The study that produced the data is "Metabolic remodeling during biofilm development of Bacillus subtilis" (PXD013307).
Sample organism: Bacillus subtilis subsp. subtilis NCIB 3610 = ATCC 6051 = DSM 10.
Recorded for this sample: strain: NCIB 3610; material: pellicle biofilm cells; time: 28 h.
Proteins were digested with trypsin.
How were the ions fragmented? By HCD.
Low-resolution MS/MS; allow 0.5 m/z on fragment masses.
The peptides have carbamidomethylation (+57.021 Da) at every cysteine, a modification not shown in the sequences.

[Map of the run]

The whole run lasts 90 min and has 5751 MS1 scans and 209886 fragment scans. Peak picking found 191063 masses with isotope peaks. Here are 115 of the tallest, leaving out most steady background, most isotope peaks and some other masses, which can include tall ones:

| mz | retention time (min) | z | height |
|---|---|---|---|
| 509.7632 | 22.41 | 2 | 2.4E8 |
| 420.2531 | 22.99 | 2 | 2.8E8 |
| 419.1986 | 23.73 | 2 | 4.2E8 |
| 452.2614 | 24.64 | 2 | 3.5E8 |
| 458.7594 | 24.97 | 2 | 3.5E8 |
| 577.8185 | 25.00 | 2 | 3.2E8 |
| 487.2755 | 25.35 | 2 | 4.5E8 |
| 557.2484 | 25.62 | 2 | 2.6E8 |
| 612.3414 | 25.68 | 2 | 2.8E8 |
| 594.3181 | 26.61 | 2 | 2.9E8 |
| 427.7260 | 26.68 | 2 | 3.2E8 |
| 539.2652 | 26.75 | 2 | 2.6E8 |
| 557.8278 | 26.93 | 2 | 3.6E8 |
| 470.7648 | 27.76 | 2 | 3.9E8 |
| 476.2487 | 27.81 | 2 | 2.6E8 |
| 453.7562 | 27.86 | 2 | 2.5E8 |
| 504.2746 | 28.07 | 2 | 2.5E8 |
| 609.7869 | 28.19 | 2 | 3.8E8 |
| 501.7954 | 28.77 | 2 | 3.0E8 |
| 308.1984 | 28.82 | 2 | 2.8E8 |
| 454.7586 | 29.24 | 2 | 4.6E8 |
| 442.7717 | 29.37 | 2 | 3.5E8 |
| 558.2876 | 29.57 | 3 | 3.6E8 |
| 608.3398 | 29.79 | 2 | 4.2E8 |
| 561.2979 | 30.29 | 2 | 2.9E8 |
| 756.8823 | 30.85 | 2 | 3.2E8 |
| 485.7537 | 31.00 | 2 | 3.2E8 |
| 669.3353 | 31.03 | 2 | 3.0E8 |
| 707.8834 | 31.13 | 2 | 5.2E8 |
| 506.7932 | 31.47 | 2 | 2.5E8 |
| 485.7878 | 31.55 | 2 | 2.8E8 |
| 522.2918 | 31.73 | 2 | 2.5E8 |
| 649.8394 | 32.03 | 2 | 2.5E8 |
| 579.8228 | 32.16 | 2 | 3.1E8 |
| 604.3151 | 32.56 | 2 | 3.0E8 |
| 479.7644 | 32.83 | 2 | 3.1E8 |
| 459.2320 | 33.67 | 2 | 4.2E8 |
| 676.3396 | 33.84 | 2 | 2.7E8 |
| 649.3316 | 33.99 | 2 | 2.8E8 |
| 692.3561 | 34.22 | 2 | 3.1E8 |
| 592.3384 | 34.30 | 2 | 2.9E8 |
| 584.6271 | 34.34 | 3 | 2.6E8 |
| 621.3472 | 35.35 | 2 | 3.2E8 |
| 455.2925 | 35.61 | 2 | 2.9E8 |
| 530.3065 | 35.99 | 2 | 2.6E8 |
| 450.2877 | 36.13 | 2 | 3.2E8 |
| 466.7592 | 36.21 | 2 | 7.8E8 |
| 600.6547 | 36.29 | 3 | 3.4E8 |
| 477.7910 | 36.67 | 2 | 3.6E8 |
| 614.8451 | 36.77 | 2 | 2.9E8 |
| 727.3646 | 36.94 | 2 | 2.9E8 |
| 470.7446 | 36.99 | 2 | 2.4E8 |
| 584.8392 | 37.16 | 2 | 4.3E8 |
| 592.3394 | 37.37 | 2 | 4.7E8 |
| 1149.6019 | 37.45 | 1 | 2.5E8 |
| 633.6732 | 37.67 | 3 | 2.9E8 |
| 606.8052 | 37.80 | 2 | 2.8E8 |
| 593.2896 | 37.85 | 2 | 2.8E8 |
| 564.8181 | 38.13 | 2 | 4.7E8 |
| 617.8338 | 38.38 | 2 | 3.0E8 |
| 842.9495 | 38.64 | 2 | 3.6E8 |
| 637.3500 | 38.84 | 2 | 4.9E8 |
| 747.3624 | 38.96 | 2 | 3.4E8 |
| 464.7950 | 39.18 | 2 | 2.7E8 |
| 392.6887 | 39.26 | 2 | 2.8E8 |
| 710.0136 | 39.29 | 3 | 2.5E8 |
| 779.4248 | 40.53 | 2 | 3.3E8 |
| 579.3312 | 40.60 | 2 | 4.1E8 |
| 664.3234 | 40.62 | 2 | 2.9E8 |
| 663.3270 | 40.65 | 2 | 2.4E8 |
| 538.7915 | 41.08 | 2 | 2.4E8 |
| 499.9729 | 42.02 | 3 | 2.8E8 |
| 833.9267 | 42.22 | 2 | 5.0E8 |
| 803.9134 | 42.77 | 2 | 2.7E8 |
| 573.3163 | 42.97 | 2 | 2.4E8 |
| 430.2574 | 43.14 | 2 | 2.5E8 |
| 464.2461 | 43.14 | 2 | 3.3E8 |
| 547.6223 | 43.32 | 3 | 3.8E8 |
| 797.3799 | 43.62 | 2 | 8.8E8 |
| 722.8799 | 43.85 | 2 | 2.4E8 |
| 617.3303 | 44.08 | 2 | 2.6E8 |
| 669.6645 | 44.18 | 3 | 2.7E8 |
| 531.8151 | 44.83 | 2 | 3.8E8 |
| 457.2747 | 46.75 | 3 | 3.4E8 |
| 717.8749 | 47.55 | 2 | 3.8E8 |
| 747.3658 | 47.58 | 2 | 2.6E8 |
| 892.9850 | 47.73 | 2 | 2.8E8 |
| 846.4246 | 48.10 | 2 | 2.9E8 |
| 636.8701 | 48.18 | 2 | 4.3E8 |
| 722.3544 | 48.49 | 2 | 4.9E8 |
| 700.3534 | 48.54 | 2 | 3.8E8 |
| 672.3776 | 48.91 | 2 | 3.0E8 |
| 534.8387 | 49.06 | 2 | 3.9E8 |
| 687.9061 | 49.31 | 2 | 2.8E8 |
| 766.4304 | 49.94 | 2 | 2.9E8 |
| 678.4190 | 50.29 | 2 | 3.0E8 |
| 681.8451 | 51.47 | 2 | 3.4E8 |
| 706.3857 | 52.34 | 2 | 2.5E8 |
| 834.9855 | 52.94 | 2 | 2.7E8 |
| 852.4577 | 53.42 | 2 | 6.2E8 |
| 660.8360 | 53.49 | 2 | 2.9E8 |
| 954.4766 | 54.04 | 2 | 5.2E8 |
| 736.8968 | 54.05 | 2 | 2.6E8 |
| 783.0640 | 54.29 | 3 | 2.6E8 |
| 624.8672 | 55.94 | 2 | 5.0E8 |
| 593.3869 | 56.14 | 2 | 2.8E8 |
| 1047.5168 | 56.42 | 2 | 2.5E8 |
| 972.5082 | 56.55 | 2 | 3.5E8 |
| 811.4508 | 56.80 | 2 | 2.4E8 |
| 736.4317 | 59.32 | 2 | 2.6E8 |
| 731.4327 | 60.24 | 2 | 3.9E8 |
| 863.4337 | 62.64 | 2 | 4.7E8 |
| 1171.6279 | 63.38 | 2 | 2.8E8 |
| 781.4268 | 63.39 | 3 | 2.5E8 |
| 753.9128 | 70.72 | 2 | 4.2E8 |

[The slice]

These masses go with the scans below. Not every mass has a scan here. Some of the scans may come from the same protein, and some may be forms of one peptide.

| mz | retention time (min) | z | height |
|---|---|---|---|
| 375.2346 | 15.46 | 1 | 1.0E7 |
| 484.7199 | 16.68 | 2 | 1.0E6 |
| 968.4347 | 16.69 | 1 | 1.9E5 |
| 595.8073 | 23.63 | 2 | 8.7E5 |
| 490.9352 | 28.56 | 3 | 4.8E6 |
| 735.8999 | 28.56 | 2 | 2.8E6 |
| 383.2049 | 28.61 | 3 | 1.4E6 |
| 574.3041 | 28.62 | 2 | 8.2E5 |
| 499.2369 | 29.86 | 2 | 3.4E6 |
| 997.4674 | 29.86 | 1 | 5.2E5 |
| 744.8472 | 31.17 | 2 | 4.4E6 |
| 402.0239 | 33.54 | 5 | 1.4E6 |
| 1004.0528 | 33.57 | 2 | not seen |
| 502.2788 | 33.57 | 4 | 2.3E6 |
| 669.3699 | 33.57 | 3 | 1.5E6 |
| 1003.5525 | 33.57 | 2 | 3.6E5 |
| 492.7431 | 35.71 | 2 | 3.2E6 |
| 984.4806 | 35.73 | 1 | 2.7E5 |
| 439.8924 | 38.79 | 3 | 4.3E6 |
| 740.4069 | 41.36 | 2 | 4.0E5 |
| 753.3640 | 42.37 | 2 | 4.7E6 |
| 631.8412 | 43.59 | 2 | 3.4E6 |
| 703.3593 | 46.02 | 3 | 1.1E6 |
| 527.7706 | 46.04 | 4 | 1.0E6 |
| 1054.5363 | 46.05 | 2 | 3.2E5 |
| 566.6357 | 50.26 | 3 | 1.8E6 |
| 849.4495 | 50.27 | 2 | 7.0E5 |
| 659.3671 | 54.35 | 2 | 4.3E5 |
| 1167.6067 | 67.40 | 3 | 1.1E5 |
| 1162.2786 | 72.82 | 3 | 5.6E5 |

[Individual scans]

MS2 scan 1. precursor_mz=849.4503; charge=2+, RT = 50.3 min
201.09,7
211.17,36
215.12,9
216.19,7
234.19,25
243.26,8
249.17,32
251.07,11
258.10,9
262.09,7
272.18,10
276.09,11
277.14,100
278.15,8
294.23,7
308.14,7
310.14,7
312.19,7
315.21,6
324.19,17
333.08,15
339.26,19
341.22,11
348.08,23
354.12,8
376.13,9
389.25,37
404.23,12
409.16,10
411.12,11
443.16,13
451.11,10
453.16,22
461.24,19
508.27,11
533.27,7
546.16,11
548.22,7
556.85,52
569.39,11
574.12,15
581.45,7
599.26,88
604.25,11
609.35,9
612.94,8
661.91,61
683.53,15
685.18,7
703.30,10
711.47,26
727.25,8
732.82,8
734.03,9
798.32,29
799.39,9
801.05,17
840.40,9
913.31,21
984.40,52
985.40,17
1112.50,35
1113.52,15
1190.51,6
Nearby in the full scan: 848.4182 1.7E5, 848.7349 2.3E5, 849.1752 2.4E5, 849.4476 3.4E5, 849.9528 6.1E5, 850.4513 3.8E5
Fragment assignments:
277.14  b2
661.91  y11^2
556.85  y9^2
984.40  y8
1112.50  y9
249.17  a2
798.32  y6
711.47  y12^2
348.08  a3
913.31  y7
985.40  y8+i
1113.52  y9+i
451.11  y3
376.13  b3
840.40  prec-H2O^2
799.39  y6+i
727.25  y5
Rank 1: FEVPIKADAFELYR, probability 0.99

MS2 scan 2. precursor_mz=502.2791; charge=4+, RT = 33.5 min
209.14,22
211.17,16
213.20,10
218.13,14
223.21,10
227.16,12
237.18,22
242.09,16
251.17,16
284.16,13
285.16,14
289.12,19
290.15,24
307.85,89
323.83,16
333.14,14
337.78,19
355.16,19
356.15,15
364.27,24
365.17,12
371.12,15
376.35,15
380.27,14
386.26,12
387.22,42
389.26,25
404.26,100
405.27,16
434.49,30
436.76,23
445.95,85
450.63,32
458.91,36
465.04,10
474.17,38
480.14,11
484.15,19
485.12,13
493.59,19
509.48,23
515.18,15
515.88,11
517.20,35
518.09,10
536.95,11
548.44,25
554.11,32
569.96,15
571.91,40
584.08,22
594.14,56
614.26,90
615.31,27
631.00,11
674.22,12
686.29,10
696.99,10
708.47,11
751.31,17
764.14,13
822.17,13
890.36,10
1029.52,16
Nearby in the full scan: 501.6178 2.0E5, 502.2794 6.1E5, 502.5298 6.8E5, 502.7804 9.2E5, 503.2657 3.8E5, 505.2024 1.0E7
Fragment assignments:
404.26  y4
614.26  y6
307.85  y6^2
594.14  y16^3
571.91  b10^2
517.20  y5
450.63  b8^2
554.11  y10^2
434.49  y12^3
615.31  y6+i
364.27  b3
209.14  b2-H2O
751.31  y7
405.27  y4+i
376.35  y7^2
333.14  y3
822.17  y15^2
227.16  b2
708.47  y13^2
890.36  y16^2
518.09  y5+i
696.99  b12^2
Rank 1: LIHVQDGHLEIHPIAGTR, probability 0.99

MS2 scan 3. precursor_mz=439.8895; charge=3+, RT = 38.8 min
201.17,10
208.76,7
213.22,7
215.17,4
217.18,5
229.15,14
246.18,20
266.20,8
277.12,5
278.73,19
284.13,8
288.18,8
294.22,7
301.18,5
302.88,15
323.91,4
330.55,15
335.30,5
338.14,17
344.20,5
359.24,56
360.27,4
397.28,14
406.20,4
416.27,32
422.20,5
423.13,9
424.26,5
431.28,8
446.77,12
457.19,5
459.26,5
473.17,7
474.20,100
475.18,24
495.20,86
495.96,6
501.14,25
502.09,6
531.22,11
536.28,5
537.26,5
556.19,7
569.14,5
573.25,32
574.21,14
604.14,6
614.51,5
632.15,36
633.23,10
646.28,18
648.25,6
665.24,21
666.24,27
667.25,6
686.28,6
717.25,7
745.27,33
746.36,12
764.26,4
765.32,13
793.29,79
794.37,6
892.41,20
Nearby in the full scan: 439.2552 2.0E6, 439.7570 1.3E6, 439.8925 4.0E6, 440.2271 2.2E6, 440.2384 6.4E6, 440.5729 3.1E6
Fragment assignments:
474.20  y4
359.24  y3
632.15  b5
745.27  b6
573.25  y5
416.27  y10^3
501.14  b4
475.18  y4+i
246.18  y2
338.14  b3
574.21  y5+i
746.36  b6+i
633.23  b5+i
201.17  b2
423.13  b7^2
473.17  a4
502.09  b4+i
686.28  y6
457.19  y4-NH3
360.27  y3+i
Rank 1: AEHYMLVDLAR, probability 0.90

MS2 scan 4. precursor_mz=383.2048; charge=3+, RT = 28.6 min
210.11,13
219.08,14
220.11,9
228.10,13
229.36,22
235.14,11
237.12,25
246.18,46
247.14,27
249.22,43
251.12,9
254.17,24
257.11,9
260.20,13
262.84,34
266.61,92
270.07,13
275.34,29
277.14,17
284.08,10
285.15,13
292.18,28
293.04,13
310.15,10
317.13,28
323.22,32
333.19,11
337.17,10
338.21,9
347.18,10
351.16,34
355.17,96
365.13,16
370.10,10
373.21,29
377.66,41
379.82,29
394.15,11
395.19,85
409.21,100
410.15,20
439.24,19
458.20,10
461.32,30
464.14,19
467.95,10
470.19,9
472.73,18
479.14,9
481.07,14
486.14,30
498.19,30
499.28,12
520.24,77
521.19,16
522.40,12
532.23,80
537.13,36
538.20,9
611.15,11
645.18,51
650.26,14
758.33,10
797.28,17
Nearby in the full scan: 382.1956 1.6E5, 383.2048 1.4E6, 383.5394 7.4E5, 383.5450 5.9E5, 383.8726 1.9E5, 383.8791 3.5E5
Fragment assignments:
409.21  y3
246.18  y2
537.13  y4
351.16  b3
323.22  a3
498.19  b4
410.15  y3+i
650.26  y5
228.10  y2-H2O
499.28  b4+i
333.19  b3-H2O
467.95  y7^2
370.10  b6^2
538.20  y4+i
Rank 1: NVHFIQYAR, probability 0.99

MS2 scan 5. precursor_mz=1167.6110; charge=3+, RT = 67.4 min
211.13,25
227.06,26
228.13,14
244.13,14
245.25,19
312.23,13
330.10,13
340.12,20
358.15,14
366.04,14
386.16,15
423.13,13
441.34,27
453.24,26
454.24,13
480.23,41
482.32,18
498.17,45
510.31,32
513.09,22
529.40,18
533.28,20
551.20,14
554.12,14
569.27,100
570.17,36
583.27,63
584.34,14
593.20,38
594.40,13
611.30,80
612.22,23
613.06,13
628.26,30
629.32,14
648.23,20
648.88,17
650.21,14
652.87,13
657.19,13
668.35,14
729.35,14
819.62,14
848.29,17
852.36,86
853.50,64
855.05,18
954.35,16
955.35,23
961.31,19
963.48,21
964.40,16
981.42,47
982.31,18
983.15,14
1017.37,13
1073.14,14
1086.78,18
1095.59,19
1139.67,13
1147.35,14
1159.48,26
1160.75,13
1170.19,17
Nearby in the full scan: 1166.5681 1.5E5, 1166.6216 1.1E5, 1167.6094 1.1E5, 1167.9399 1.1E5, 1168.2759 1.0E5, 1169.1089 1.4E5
Fragment assignments:
569.27  y5
852.36  y8
611.30  b6
583.27  a6
981.42  y9
498.17  b5
480.23  b5-H2O
593.20  b6-H2O
570.17  y5+i
612.22  b6+i
963.48  y9-H2O
982.31  y9+i
668.35  y6
551.20  y5-H2O
423.13  b4-H2O
1139.67  b12
652.87  y12^2
Rank 1: TPELGIPFVGGAVGYLSYDM[Oxidation]IPLIEPSVPSHTK, probability 0.90

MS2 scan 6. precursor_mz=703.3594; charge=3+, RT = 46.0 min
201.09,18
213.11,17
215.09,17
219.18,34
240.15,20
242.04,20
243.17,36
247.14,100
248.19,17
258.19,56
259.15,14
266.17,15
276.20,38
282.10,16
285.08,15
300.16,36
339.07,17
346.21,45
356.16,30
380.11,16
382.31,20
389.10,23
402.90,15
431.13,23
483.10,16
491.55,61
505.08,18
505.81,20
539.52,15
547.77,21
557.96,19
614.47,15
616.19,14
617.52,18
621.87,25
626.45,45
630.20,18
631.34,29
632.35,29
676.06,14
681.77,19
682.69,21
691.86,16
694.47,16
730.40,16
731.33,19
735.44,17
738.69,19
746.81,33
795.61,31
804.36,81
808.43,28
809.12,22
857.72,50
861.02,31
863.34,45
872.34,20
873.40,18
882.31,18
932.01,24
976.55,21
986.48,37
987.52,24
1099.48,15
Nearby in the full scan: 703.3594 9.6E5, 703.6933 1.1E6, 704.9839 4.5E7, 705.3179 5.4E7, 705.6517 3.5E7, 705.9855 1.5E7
Fragment assignments:
247.14  b2
804.36  b13^2
857.72  y7
626.45  b10^2
346.21  b3
276.20  y2
986.48  y8
219.18  a2
746.81  b12^2
808.43  y13^2
987.52  y8+i
389.10  y3
872.34  b7
630.20  b5
617.52  b10-H2O^2
882.31  y14^2
1099.48  y9
539.52  y13^3
676.06  y11^2
Rank 1: MDVFHQNHLELQNLIEK, probability 0.99

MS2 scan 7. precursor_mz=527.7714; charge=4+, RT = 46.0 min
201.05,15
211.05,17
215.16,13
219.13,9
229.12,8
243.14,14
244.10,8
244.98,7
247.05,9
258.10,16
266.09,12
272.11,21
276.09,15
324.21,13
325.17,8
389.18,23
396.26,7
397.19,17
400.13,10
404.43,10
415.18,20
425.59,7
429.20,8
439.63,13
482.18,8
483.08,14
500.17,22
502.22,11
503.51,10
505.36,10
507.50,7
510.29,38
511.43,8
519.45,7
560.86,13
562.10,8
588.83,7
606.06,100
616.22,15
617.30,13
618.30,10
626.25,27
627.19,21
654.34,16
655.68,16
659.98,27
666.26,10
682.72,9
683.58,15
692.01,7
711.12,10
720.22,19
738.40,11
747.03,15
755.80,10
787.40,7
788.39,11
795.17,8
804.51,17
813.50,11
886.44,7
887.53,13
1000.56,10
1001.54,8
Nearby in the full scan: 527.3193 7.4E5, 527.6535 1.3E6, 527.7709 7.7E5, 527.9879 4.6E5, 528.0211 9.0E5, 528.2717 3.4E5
Same neutral mass as scan 6, at another charge and at about the same time. Recurring here: that scan's b2, b10^2, b12^2, y2 and y3.
Fragment assignments:
626.25  b10^2
389.18  y3
258.10  y2-H2O
276.09  y2
616.22  y5
747.03  b12^2
502.22  y4
505.36  b8^2
247.05  b2
219.13  a2
682.72  b11^2
429.20  y7^2
229.12  b2-H2O
Rank 1: MDVFHQNHLELQNLIEK, probability 0.99

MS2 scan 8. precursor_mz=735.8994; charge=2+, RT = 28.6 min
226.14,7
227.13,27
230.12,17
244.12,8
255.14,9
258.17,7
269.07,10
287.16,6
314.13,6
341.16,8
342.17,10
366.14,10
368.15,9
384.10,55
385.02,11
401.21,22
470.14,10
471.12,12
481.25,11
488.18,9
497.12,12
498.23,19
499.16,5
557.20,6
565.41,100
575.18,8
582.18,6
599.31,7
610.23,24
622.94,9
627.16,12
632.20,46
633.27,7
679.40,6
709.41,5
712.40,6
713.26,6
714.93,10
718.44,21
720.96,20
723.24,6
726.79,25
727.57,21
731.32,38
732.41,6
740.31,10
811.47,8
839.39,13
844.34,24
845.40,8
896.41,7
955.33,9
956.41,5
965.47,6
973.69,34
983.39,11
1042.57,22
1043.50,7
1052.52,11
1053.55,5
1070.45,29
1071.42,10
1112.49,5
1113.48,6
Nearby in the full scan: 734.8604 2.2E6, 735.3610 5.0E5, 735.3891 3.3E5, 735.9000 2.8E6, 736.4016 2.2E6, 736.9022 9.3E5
Fragment assignments:
565.41  y10^2
384.10  y3-NH3
632.20  y6
731.32  y7
1070.45  b10
227.13  b2
726.79  prec-H2O^2
610.23  b5-NH3
844.34  y8
401.21  y3
498.23  b4
839.39  b7
471.12  y4-NH3
627.16  b5
983.39  b9
1052.52  b10-H2O
481.25  b4-NH3
385.02  y3-NH3+i
740.31  b6
1071.42  b10+i
342.17  b3
470.14  y4-H2O or a4
366.14  y7^2
488.18  y4
622.94  y11^2
575.18  y5
845.40  y8+i
896.41  b8
633.27  y6+i
599.31  a5
723.24  b6-NH3
314.13  a3
732.41  y7+i
557.20  y5-H2O
679.40  y12^2
712.40  a6
287.16  y2-NH3
965.47  b9-H2O
499.16  b4+i
1112.49  y10-NH3
Rank 1: LLDREIVGSSPER, probability 0.99

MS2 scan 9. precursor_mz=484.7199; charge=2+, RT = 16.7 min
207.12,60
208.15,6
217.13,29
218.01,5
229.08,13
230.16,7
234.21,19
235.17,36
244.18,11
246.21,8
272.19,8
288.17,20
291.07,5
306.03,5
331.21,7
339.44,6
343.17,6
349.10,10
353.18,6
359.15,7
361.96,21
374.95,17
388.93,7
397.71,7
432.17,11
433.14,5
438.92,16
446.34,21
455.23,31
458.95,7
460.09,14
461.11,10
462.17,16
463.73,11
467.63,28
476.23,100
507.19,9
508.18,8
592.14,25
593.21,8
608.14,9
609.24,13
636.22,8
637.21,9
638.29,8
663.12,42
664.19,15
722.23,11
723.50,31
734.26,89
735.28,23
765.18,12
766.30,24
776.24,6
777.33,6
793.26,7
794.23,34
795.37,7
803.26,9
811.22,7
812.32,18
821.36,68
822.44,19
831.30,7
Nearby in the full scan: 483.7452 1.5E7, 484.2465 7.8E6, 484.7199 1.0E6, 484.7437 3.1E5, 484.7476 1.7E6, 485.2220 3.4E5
Fragment assignments:
734.26  y7
821.36  y8
207.12  a2
663.12  y6
235.17  b2
217.13  b2-H2O or y2-NH3
592.14  y5
288.17  b3-H2O
234.21  y2
664.19  y6+i
349.10  y3
593.21  y5+i
359.15  b4-H2O
331.21  y3-H2O
306.03  b3
Rank 1: FSAADQDSK, probability 0.99

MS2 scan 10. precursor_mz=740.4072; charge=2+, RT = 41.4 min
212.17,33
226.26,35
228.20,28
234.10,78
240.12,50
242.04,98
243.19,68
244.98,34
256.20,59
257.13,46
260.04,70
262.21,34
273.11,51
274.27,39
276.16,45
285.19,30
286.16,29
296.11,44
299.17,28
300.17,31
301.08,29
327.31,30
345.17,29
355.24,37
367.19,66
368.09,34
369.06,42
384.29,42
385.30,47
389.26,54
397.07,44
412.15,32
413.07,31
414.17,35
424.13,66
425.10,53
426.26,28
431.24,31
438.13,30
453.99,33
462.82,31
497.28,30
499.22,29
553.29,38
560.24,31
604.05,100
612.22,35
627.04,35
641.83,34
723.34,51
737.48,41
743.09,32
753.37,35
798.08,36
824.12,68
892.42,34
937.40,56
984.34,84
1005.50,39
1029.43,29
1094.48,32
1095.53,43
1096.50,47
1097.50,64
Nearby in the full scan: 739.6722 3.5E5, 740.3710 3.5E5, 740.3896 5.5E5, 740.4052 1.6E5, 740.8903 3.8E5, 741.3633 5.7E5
Fragment assignments:
234.10  y2
367.19  b3-H2O
385.30  b3
1095.53  y9
497.28  b4-NH3
345.17  y3-H2O
Rank 1: LDREITYLLESK, probability 0.45; else none of these, probability 0.55

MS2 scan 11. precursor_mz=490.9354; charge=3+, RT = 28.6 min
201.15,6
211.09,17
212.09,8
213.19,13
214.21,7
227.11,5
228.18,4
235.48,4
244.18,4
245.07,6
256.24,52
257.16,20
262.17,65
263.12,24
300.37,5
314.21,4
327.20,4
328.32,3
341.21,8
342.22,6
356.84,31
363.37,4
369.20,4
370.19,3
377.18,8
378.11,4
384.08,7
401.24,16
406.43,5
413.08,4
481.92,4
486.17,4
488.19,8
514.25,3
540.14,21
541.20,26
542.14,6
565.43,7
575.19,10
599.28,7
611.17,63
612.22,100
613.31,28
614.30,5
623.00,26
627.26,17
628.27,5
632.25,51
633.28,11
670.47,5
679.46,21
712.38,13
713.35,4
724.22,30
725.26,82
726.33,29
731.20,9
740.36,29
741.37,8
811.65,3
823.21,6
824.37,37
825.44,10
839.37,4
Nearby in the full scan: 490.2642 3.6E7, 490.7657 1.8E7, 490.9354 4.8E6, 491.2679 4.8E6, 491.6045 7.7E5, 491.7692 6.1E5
The same neutral mass as scan 8, in a different charge state and at about the same time. The peaks in common include that scan's y3, y4, y5, y6, y7, y10^2, y11^2 and y12^2.
Fragment assignments:
632.25  y6
740.36  b6
623.00  y11^2
679.46  y12^2
627.26  b5
401.24  y3
633.28  y6+i
575.19  y5
731.20  y7
488.19  y4
741.37  b6+i
565.43  y10^2
628.27  b5+i
227.11  b2
839.37  b7
Rank 1: LLDREIVGSSPER, probability 0.99

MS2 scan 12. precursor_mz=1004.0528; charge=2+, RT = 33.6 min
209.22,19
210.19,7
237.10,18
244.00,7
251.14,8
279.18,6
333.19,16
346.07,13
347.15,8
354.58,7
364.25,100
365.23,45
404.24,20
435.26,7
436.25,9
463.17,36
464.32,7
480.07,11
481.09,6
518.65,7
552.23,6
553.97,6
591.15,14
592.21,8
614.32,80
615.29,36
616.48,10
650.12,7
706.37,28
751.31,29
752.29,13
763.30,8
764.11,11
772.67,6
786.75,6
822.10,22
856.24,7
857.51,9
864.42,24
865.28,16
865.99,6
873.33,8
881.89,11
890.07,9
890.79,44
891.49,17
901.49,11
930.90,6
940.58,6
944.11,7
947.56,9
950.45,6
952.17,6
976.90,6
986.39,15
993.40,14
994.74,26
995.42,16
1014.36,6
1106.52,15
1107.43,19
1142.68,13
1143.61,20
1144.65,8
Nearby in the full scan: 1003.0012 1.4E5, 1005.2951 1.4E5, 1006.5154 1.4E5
Fragment assignments:
364.25  b3
614.32  y6
890.79  y16^2
463.17  b4
615.29  y6+i
751.31  y7
706.37  b6
994.74  prec-H2O^2
864.42  y8
822.10  y15^2
404.24  y4
209.22  b2-H2O
865.28  y8+i
333.19  y3
1106.52  y10
591.15  b5
993.40  y9
752.29  y7+i
346.07  b3-H2O
1142.68  b10
763.30  b7
435.26  a4
464.32  b4+i
553.97  y10^2
Rank 1: LIHVQDGHLEIHPIAGTR with an M+1 precursor, probability 0.99

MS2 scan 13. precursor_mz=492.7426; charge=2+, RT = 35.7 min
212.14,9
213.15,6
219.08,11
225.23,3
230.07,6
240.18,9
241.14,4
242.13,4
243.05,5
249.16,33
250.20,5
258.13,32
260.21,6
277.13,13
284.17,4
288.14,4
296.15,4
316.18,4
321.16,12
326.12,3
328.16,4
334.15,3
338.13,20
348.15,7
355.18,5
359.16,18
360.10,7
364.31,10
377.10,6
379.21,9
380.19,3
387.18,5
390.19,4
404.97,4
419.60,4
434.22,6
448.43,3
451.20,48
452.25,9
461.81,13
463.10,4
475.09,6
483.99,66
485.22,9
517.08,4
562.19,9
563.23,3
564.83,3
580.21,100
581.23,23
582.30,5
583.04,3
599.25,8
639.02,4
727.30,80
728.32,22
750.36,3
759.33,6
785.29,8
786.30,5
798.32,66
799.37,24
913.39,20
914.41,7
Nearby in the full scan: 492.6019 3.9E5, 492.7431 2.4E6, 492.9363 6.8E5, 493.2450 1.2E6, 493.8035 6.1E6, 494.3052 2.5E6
Against scan 1, this peptide measures about 713.42 Da lighter. Shared peaks include scan 1's y3, y5, y6 and y7.
Fragment assignments:
580.21  y4
727.30  y5
483.99  prec-H2O^2
798.32  y6
451.20  y3
258.13  b3
799.37  y6+i
581.23  y4+i
728.32  y5+i
338.13  y2
913.39  y7
321.16  y2-NH3
364.31  y5^2
452.25  y3+i
240.18  b3-H2O
562.19  y4-H2O
914.41  y7+i
230.07  a3
434.22  y3-NH3
377.10  a4
387.18  b4-H2O
Rank 1: ADAFELYR, probability 0.99

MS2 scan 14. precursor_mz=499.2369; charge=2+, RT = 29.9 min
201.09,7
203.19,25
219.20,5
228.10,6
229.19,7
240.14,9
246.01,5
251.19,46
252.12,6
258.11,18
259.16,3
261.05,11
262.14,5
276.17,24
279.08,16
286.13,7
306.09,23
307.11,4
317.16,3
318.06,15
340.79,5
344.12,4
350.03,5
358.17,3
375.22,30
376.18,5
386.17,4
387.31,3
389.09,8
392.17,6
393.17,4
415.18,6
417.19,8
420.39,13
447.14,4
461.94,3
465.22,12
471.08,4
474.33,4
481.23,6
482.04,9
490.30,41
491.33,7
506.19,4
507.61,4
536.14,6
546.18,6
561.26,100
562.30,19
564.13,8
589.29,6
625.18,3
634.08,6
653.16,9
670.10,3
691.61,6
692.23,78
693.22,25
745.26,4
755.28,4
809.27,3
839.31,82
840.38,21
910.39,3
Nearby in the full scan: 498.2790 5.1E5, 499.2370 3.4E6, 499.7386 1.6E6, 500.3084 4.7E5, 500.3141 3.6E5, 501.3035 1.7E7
Fragment assignments:
561.26  y5
839.31  y7
692.23  y6
375.22  y3
693.22  y6+i
276.17  y2
306.09  b3
840.38  y7+i
562.30  y5+i
258.11  y2-H2O
420.39  y7^2
376.18  y3+i
910.39  y8
358.17  y3-NH3
Rank 1: SAFMADVEK, probability 0.99

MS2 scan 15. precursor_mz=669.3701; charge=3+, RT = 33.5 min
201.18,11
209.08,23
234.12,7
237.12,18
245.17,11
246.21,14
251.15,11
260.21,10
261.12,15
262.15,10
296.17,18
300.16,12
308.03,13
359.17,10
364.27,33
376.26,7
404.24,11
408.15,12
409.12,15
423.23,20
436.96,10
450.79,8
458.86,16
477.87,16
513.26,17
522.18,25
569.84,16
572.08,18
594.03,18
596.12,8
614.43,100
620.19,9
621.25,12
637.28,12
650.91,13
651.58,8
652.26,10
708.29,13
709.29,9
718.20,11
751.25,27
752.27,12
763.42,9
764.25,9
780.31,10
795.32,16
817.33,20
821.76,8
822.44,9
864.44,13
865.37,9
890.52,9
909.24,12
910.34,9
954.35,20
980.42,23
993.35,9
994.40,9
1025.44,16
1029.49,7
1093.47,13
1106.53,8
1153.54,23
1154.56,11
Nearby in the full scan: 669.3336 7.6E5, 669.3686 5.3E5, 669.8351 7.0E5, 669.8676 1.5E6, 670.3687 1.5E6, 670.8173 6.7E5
The same neutral mass as scan 2, at another charge and at about the same time. Recurring here: that scan's b10^2, y4, y6, y7, y7^2, y13^2, y15^2 and y16^2.
Fragment assignments:
614.43  y6
364.27  b3
751.25  y7
572.08  b10^2
296.17  b5^2
650.91  y12^2
864.44  y8
708.29  y13^2
752.27  y7+i
404.24  y4
763.42  b7
865.37  y8+i
890.52  y16^2
450.79  b8^2
1106.53  y10
821.76  y15^2
376.26  y7^2
Rank 1: LIHVQDGHLEIHPIAGTR, probability 0.99

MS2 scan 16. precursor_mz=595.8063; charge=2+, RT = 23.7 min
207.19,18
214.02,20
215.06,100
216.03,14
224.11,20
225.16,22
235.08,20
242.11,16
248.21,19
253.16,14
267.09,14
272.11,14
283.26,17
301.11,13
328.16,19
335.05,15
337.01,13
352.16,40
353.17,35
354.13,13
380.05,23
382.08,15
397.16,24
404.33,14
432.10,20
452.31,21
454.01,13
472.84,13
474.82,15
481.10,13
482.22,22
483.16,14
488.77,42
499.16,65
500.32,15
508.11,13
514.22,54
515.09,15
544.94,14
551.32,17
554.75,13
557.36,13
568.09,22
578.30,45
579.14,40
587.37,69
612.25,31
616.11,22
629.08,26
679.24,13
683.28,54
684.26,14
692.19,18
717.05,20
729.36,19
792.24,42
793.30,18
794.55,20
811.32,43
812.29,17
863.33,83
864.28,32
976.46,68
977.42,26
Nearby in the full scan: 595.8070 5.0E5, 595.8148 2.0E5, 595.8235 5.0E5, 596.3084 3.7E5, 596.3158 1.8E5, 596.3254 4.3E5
Fragment assignments:
215.06  b2
863.33  y7
976.46  y8
514.22  y4
488.77  y8^2
792.24  y6
864.28  y7+i
977.42  y8+i
432.10  y7^2
248.21  y2
328.16  b3
793.30  y6+i
515.09  y4+i
Rank 1: TLIAYDHETK, probability 0.99

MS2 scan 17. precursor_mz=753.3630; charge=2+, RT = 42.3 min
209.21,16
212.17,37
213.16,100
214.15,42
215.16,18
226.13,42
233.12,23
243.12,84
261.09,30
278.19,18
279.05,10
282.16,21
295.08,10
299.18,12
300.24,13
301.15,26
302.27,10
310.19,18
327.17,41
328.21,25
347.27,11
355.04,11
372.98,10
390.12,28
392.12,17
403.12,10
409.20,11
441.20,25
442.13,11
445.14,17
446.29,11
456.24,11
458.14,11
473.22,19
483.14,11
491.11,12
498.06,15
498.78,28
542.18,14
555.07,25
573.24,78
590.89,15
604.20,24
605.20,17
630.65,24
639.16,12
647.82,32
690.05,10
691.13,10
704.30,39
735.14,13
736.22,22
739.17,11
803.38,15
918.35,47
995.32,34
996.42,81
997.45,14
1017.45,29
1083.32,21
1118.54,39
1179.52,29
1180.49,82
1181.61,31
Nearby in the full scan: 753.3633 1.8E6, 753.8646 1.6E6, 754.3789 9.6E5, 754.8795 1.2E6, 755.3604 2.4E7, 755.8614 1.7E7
Fragment assignments:
213.16  b2
327.17  b3
995.32  y7
261.09  y2-NH3
1179.52  y9
441.20  y3
604.20  y4
310.19  b3-NH3
278.19  y2
299.18  a3
Rank 1: IVNPSPYMYYMK, probability 0.99

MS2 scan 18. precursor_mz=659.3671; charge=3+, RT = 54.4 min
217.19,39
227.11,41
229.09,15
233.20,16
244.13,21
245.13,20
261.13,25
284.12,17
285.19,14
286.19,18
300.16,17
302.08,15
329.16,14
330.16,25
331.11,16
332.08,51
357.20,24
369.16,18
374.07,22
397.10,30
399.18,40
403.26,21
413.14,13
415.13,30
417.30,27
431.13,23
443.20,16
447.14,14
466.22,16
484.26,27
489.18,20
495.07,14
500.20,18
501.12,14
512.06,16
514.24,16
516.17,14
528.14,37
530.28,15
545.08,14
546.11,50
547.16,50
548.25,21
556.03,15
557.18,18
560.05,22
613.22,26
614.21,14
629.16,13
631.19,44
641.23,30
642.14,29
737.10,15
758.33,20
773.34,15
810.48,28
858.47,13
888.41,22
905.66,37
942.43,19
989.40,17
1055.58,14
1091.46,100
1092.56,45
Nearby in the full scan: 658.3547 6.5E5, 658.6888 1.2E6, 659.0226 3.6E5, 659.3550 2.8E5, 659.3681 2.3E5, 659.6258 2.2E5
Fragment assignments:
397.10  y10^3
810.48  y14^2 or b15^2
357.20  y3 or b4
244.13  b3
737.10  y13^2
495.07  b10^2 or y8^2
Rank 1: AGDIFQGVLSQKFEVPIK, probability 0.55; else none of these, probability 0.45

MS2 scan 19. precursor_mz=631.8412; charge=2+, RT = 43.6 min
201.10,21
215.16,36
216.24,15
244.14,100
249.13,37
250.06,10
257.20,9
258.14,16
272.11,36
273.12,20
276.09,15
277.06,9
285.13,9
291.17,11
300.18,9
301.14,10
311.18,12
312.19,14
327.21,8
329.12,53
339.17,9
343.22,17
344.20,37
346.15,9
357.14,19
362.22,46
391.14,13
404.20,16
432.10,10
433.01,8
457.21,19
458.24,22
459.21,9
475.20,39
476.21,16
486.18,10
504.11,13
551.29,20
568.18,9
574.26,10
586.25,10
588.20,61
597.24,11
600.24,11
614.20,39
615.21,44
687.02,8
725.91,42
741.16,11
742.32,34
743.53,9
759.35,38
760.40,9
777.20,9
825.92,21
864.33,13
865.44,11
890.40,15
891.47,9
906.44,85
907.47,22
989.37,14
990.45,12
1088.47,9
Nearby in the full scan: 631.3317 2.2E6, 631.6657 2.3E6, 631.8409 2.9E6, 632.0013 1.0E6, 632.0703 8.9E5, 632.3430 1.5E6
Fragment assignments:
244.14  b3
906.44  y8
329.12  a4
362.22  y3
615.21  b6-NH3
475.20  y4
759.35  y7
344.20  y3-H2O
907.47  y8+i
458.24  y4-NH3
357.14  b4
457.21  y4-H2O
258.14  y2-NH3
504.11  b5
486.18  b5-H2O
574.26  y5
339.17  b4-H2O
257.20  y2-H2O
760.40  y7+i
Rank 1: AGDIFQGVLSQK, probability 0.99

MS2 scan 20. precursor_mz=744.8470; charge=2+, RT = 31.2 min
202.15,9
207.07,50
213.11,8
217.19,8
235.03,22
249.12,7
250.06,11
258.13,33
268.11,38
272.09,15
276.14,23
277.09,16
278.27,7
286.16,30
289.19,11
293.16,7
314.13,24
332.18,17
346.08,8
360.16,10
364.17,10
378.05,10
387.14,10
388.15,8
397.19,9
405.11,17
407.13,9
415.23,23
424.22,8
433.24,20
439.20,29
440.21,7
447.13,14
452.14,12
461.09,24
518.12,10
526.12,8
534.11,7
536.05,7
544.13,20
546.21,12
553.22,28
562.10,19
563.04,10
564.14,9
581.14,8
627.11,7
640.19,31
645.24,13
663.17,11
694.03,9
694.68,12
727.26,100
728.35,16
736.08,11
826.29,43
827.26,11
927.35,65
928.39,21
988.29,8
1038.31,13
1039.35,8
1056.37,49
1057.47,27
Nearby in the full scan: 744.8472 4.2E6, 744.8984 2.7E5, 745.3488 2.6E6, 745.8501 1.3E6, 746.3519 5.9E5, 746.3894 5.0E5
Fragment assignments:
727.26  y6
927.35  y8
1056.37  y9
826.29  y7
268.11  b3-H2O
258.13  a3
640.19  y5
286.16  b3
439.20  y3
553.22  y4
1057.47  y9+i
276.14  y2
415.23  b4-H2O
928.39  y8+i
544.13  b5-H2O
433.24  b4
562.10  b5
405.11  a4
728.35  y6+i
645.24  b6-H2O
827.26  y7+i
663.17  b6
364.17  y6^2
536.05  y4-NH3
440.21  y3+i
534.11  a5
Rank 1: TPSFETVSSNYEK, probability 0.99

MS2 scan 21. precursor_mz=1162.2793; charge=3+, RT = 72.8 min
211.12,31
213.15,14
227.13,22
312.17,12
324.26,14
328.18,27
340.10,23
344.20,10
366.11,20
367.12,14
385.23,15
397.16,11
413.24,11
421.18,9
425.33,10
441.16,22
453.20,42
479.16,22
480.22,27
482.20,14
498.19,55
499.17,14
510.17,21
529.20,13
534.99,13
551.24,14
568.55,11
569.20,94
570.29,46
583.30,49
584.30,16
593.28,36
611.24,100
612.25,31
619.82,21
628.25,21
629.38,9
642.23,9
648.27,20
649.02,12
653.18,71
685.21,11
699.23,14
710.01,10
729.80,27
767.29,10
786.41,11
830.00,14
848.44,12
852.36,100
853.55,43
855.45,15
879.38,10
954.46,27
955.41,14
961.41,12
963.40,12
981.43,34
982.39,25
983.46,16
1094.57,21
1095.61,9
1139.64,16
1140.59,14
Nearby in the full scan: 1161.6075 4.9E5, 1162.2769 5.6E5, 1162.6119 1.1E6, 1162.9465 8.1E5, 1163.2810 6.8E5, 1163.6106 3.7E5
Against scan 5, the neutral mass is about 16.00 Da lighter. Shared peaks include scan 5's b5, b6, y5, y8 and y9.
Fragment assignments:
852.36  y8
611.24  b6
569.20  y5
498.19  b5
583.30  a6
570.29  y5+i
853.55  y8+i
593.28  b6-H2O
981.43  y9
612.25  b6+i
480.22  b5-H2O
328.18  b3
954.46  b9
982.39  y9+i
441.16  b4
1094.57  y10
1139.64  b12 or b22^2
855.45  b8
385.23  y3
955.41  b9+i
499.17  b5+i
830.00  b17^2
551.24  y5-H2O
963.40  y9-H2O
786.41  b16^2
Rank 1: TPELGIPFVGGAVGYLSYDMIPLIEPSVPSHTK, probability 0.90

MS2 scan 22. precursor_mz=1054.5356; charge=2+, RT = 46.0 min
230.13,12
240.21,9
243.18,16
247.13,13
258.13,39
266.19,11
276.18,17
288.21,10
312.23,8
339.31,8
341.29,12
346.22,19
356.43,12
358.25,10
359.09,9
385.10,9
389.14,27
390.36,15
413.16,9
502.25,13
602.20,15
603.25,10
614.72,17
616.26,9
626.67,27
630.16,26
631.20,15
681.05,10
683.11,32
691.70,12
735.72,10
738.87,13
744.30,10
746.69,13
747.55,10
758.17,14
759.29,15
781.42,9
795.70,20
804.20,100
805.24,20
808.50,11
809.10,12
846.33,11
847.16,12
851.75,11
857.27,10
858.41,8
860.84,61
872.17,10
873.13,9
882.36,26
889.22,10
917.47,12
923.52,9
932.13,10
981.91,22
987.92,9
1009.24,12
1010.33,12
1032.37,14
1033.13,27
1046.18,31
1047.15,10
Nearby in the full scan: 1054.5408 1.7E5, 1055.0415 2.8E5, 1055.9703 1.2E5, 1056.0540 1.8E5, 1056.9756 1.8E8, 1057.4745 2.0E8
Same neutral mass as scan 7, at another charge and at about the same time. The peaks in common include scan 7's b2, b11^2, y2, y3, y4 and y5.
Fragment assignments:
804.20  b13^2
860.84  b14^2
258.13  y2-H2O
683.11  b11^2
389.14  y3
630.16  b5
346.22  b3
276.18  y2
602.20  a5
758.17  b6
502.25  y4
247.13  b2
1009.24  b8
808.50  y13^2
744.30  y6
857.27  y7
872.17  b7
616.26  y5
Rank 1: MDVFHQNHLELQNLIEK, probability 0.99

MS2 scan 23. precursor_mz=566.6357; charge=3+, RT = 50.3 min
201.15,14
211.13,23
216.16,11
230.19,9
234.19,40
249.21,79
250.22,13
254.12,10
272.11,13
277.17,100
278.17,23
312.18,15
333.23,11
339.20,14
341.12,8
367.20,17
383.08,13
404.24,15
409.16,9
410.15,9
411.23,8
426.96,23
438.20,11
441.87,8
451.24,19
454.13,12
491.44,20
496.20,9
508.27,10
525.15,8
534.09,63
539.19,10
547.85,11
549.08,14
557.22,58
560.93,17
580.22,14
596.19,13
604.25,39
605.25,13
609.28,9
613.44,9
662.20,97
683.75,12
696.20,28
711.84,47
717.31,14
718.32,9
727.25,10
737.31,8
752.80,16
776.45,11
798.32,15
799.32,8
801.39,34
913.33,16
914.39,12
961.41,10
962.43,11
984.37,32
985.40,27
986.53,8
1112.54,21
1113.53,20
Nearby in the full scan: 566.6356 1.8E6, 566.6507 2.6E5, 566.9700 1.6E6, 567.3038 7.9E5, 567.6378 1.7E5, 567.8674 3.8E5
The same neutral mass as scan 1, at another charge and at about the same time. Shared peaks include that scan's y5, y6, y7, y8, y9, y9^2, y11^2 and y12^2.
Fragment assignments:
277.17  b2
662.20  y11^2
249.21  a2
557.22  y9^2
711.84  y12^2
604.25  y10-H2O^2
984.37  y8
1112.54  y9
451.24  y3
913.33  y7
798.32  y6
580.22  y4
727.25  y5
613.44  y10^2
441.87  b8-H2O^2 or y11^3
799.32  y6+i
Rank 1: FEVPIKADAFELYR, probability 0.99

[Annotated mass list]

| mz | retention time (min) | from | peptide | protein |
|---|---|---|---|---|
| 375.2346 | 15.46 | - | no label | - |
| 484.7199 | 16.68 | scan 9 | FSAADQDSK | trpE |
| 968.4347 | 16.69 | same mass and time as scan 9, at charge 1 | FSAADQDSK | trpE |
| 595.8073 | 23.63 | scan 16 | TLIAYDHETK | trpE |
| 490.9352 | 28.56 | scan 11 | LLDREIVGSSPER | trpE |
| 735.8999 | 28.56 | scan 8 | LLDREIVGSSPER | trpE |
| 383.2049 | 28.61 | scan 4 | NVHFIQYAR | trpE |
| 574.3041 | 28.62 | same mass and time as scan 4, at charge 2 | NVHFIQYAR | trpE |
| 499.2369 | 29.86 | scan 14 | SAFMADVEK | trpE |
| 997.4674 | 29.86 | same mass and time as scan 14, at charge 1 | SAFMADVEK | trpE |
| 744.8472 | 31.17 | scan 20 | TPSFETVSSNYEK | trpE |
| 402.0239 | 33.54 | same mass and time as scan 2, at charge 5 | LIHVQDGHLEIHPIAGTR | trpE |
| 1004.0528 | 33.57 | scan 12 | LIHVQDGHLEIHPIAGTR with an M+1 precursor | trpE |
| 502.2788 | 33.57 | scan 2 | LIHVQDGHLEIHPIAGTR | trpE |
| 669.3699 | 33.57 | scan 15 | LIHVQDGHLEIHPIAGTR | trpE |
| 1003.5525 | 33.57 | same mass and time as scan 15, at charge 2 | LIHVQDGHLEIHPIAGTR | trpE |
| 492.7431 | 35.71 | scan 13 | ADAFELYR | trpE |
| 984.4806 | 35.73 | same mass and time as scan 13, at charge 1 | ADAFELYR | trpE |
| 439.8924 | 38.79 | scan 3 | AEHYMLVDLAR | trpE |
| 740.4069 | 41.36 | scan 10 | LDREITYLLESK (only a guess) | trpE, if the peptide is right |
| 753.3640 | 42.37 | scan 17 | IVNPSPYMYYMK | trpE |
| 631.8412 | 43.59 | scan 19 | AGDIFQGVLSQK | trpE |
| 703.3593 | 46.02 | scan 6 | MDVFHQNHLELQNLIEK | trpE |
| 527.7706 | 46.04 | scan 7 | MDVFHQNHLELQNLIEK | trpE |
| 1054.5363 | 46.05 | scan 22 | MDVFHQNHLELQNLIEK | trpE |
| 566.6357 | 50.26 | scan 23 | FEVPIKADAFELYR | trpE |
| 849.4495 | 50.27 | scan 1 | FEVPIKADAFELYR | trpE |
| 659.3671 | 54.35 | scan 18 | AGDIFQGVLSQKFEVPIK (uncertain) | trpE, if the peptide is right |
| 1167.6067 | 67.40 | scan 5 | TPELGIPFVGGAVGYLSYDM[Oxidation]IPLIEPSVPSHTK | trpE |
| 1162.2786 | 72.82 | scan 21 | TPELGIPFVGGAVGYLSYDMIPLIEPSVPSHTK | trpE |

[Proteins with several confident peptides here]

- Scans 1, 2, 3, 4, 5, 6, 7, 8, 9, 11, 12, 13, 14, 15, 16, 17, 19, 20, 21, 22 and 23: 14 peptides of Anthranilate synthase component 1 (trpE, P03963). These scans cover residues 78-86, 109-141, 155-173, 184-200, 219-240, 247-272, 276-318 and 342-352 of its 515 residues. Scans 10 and 18 may belong here too.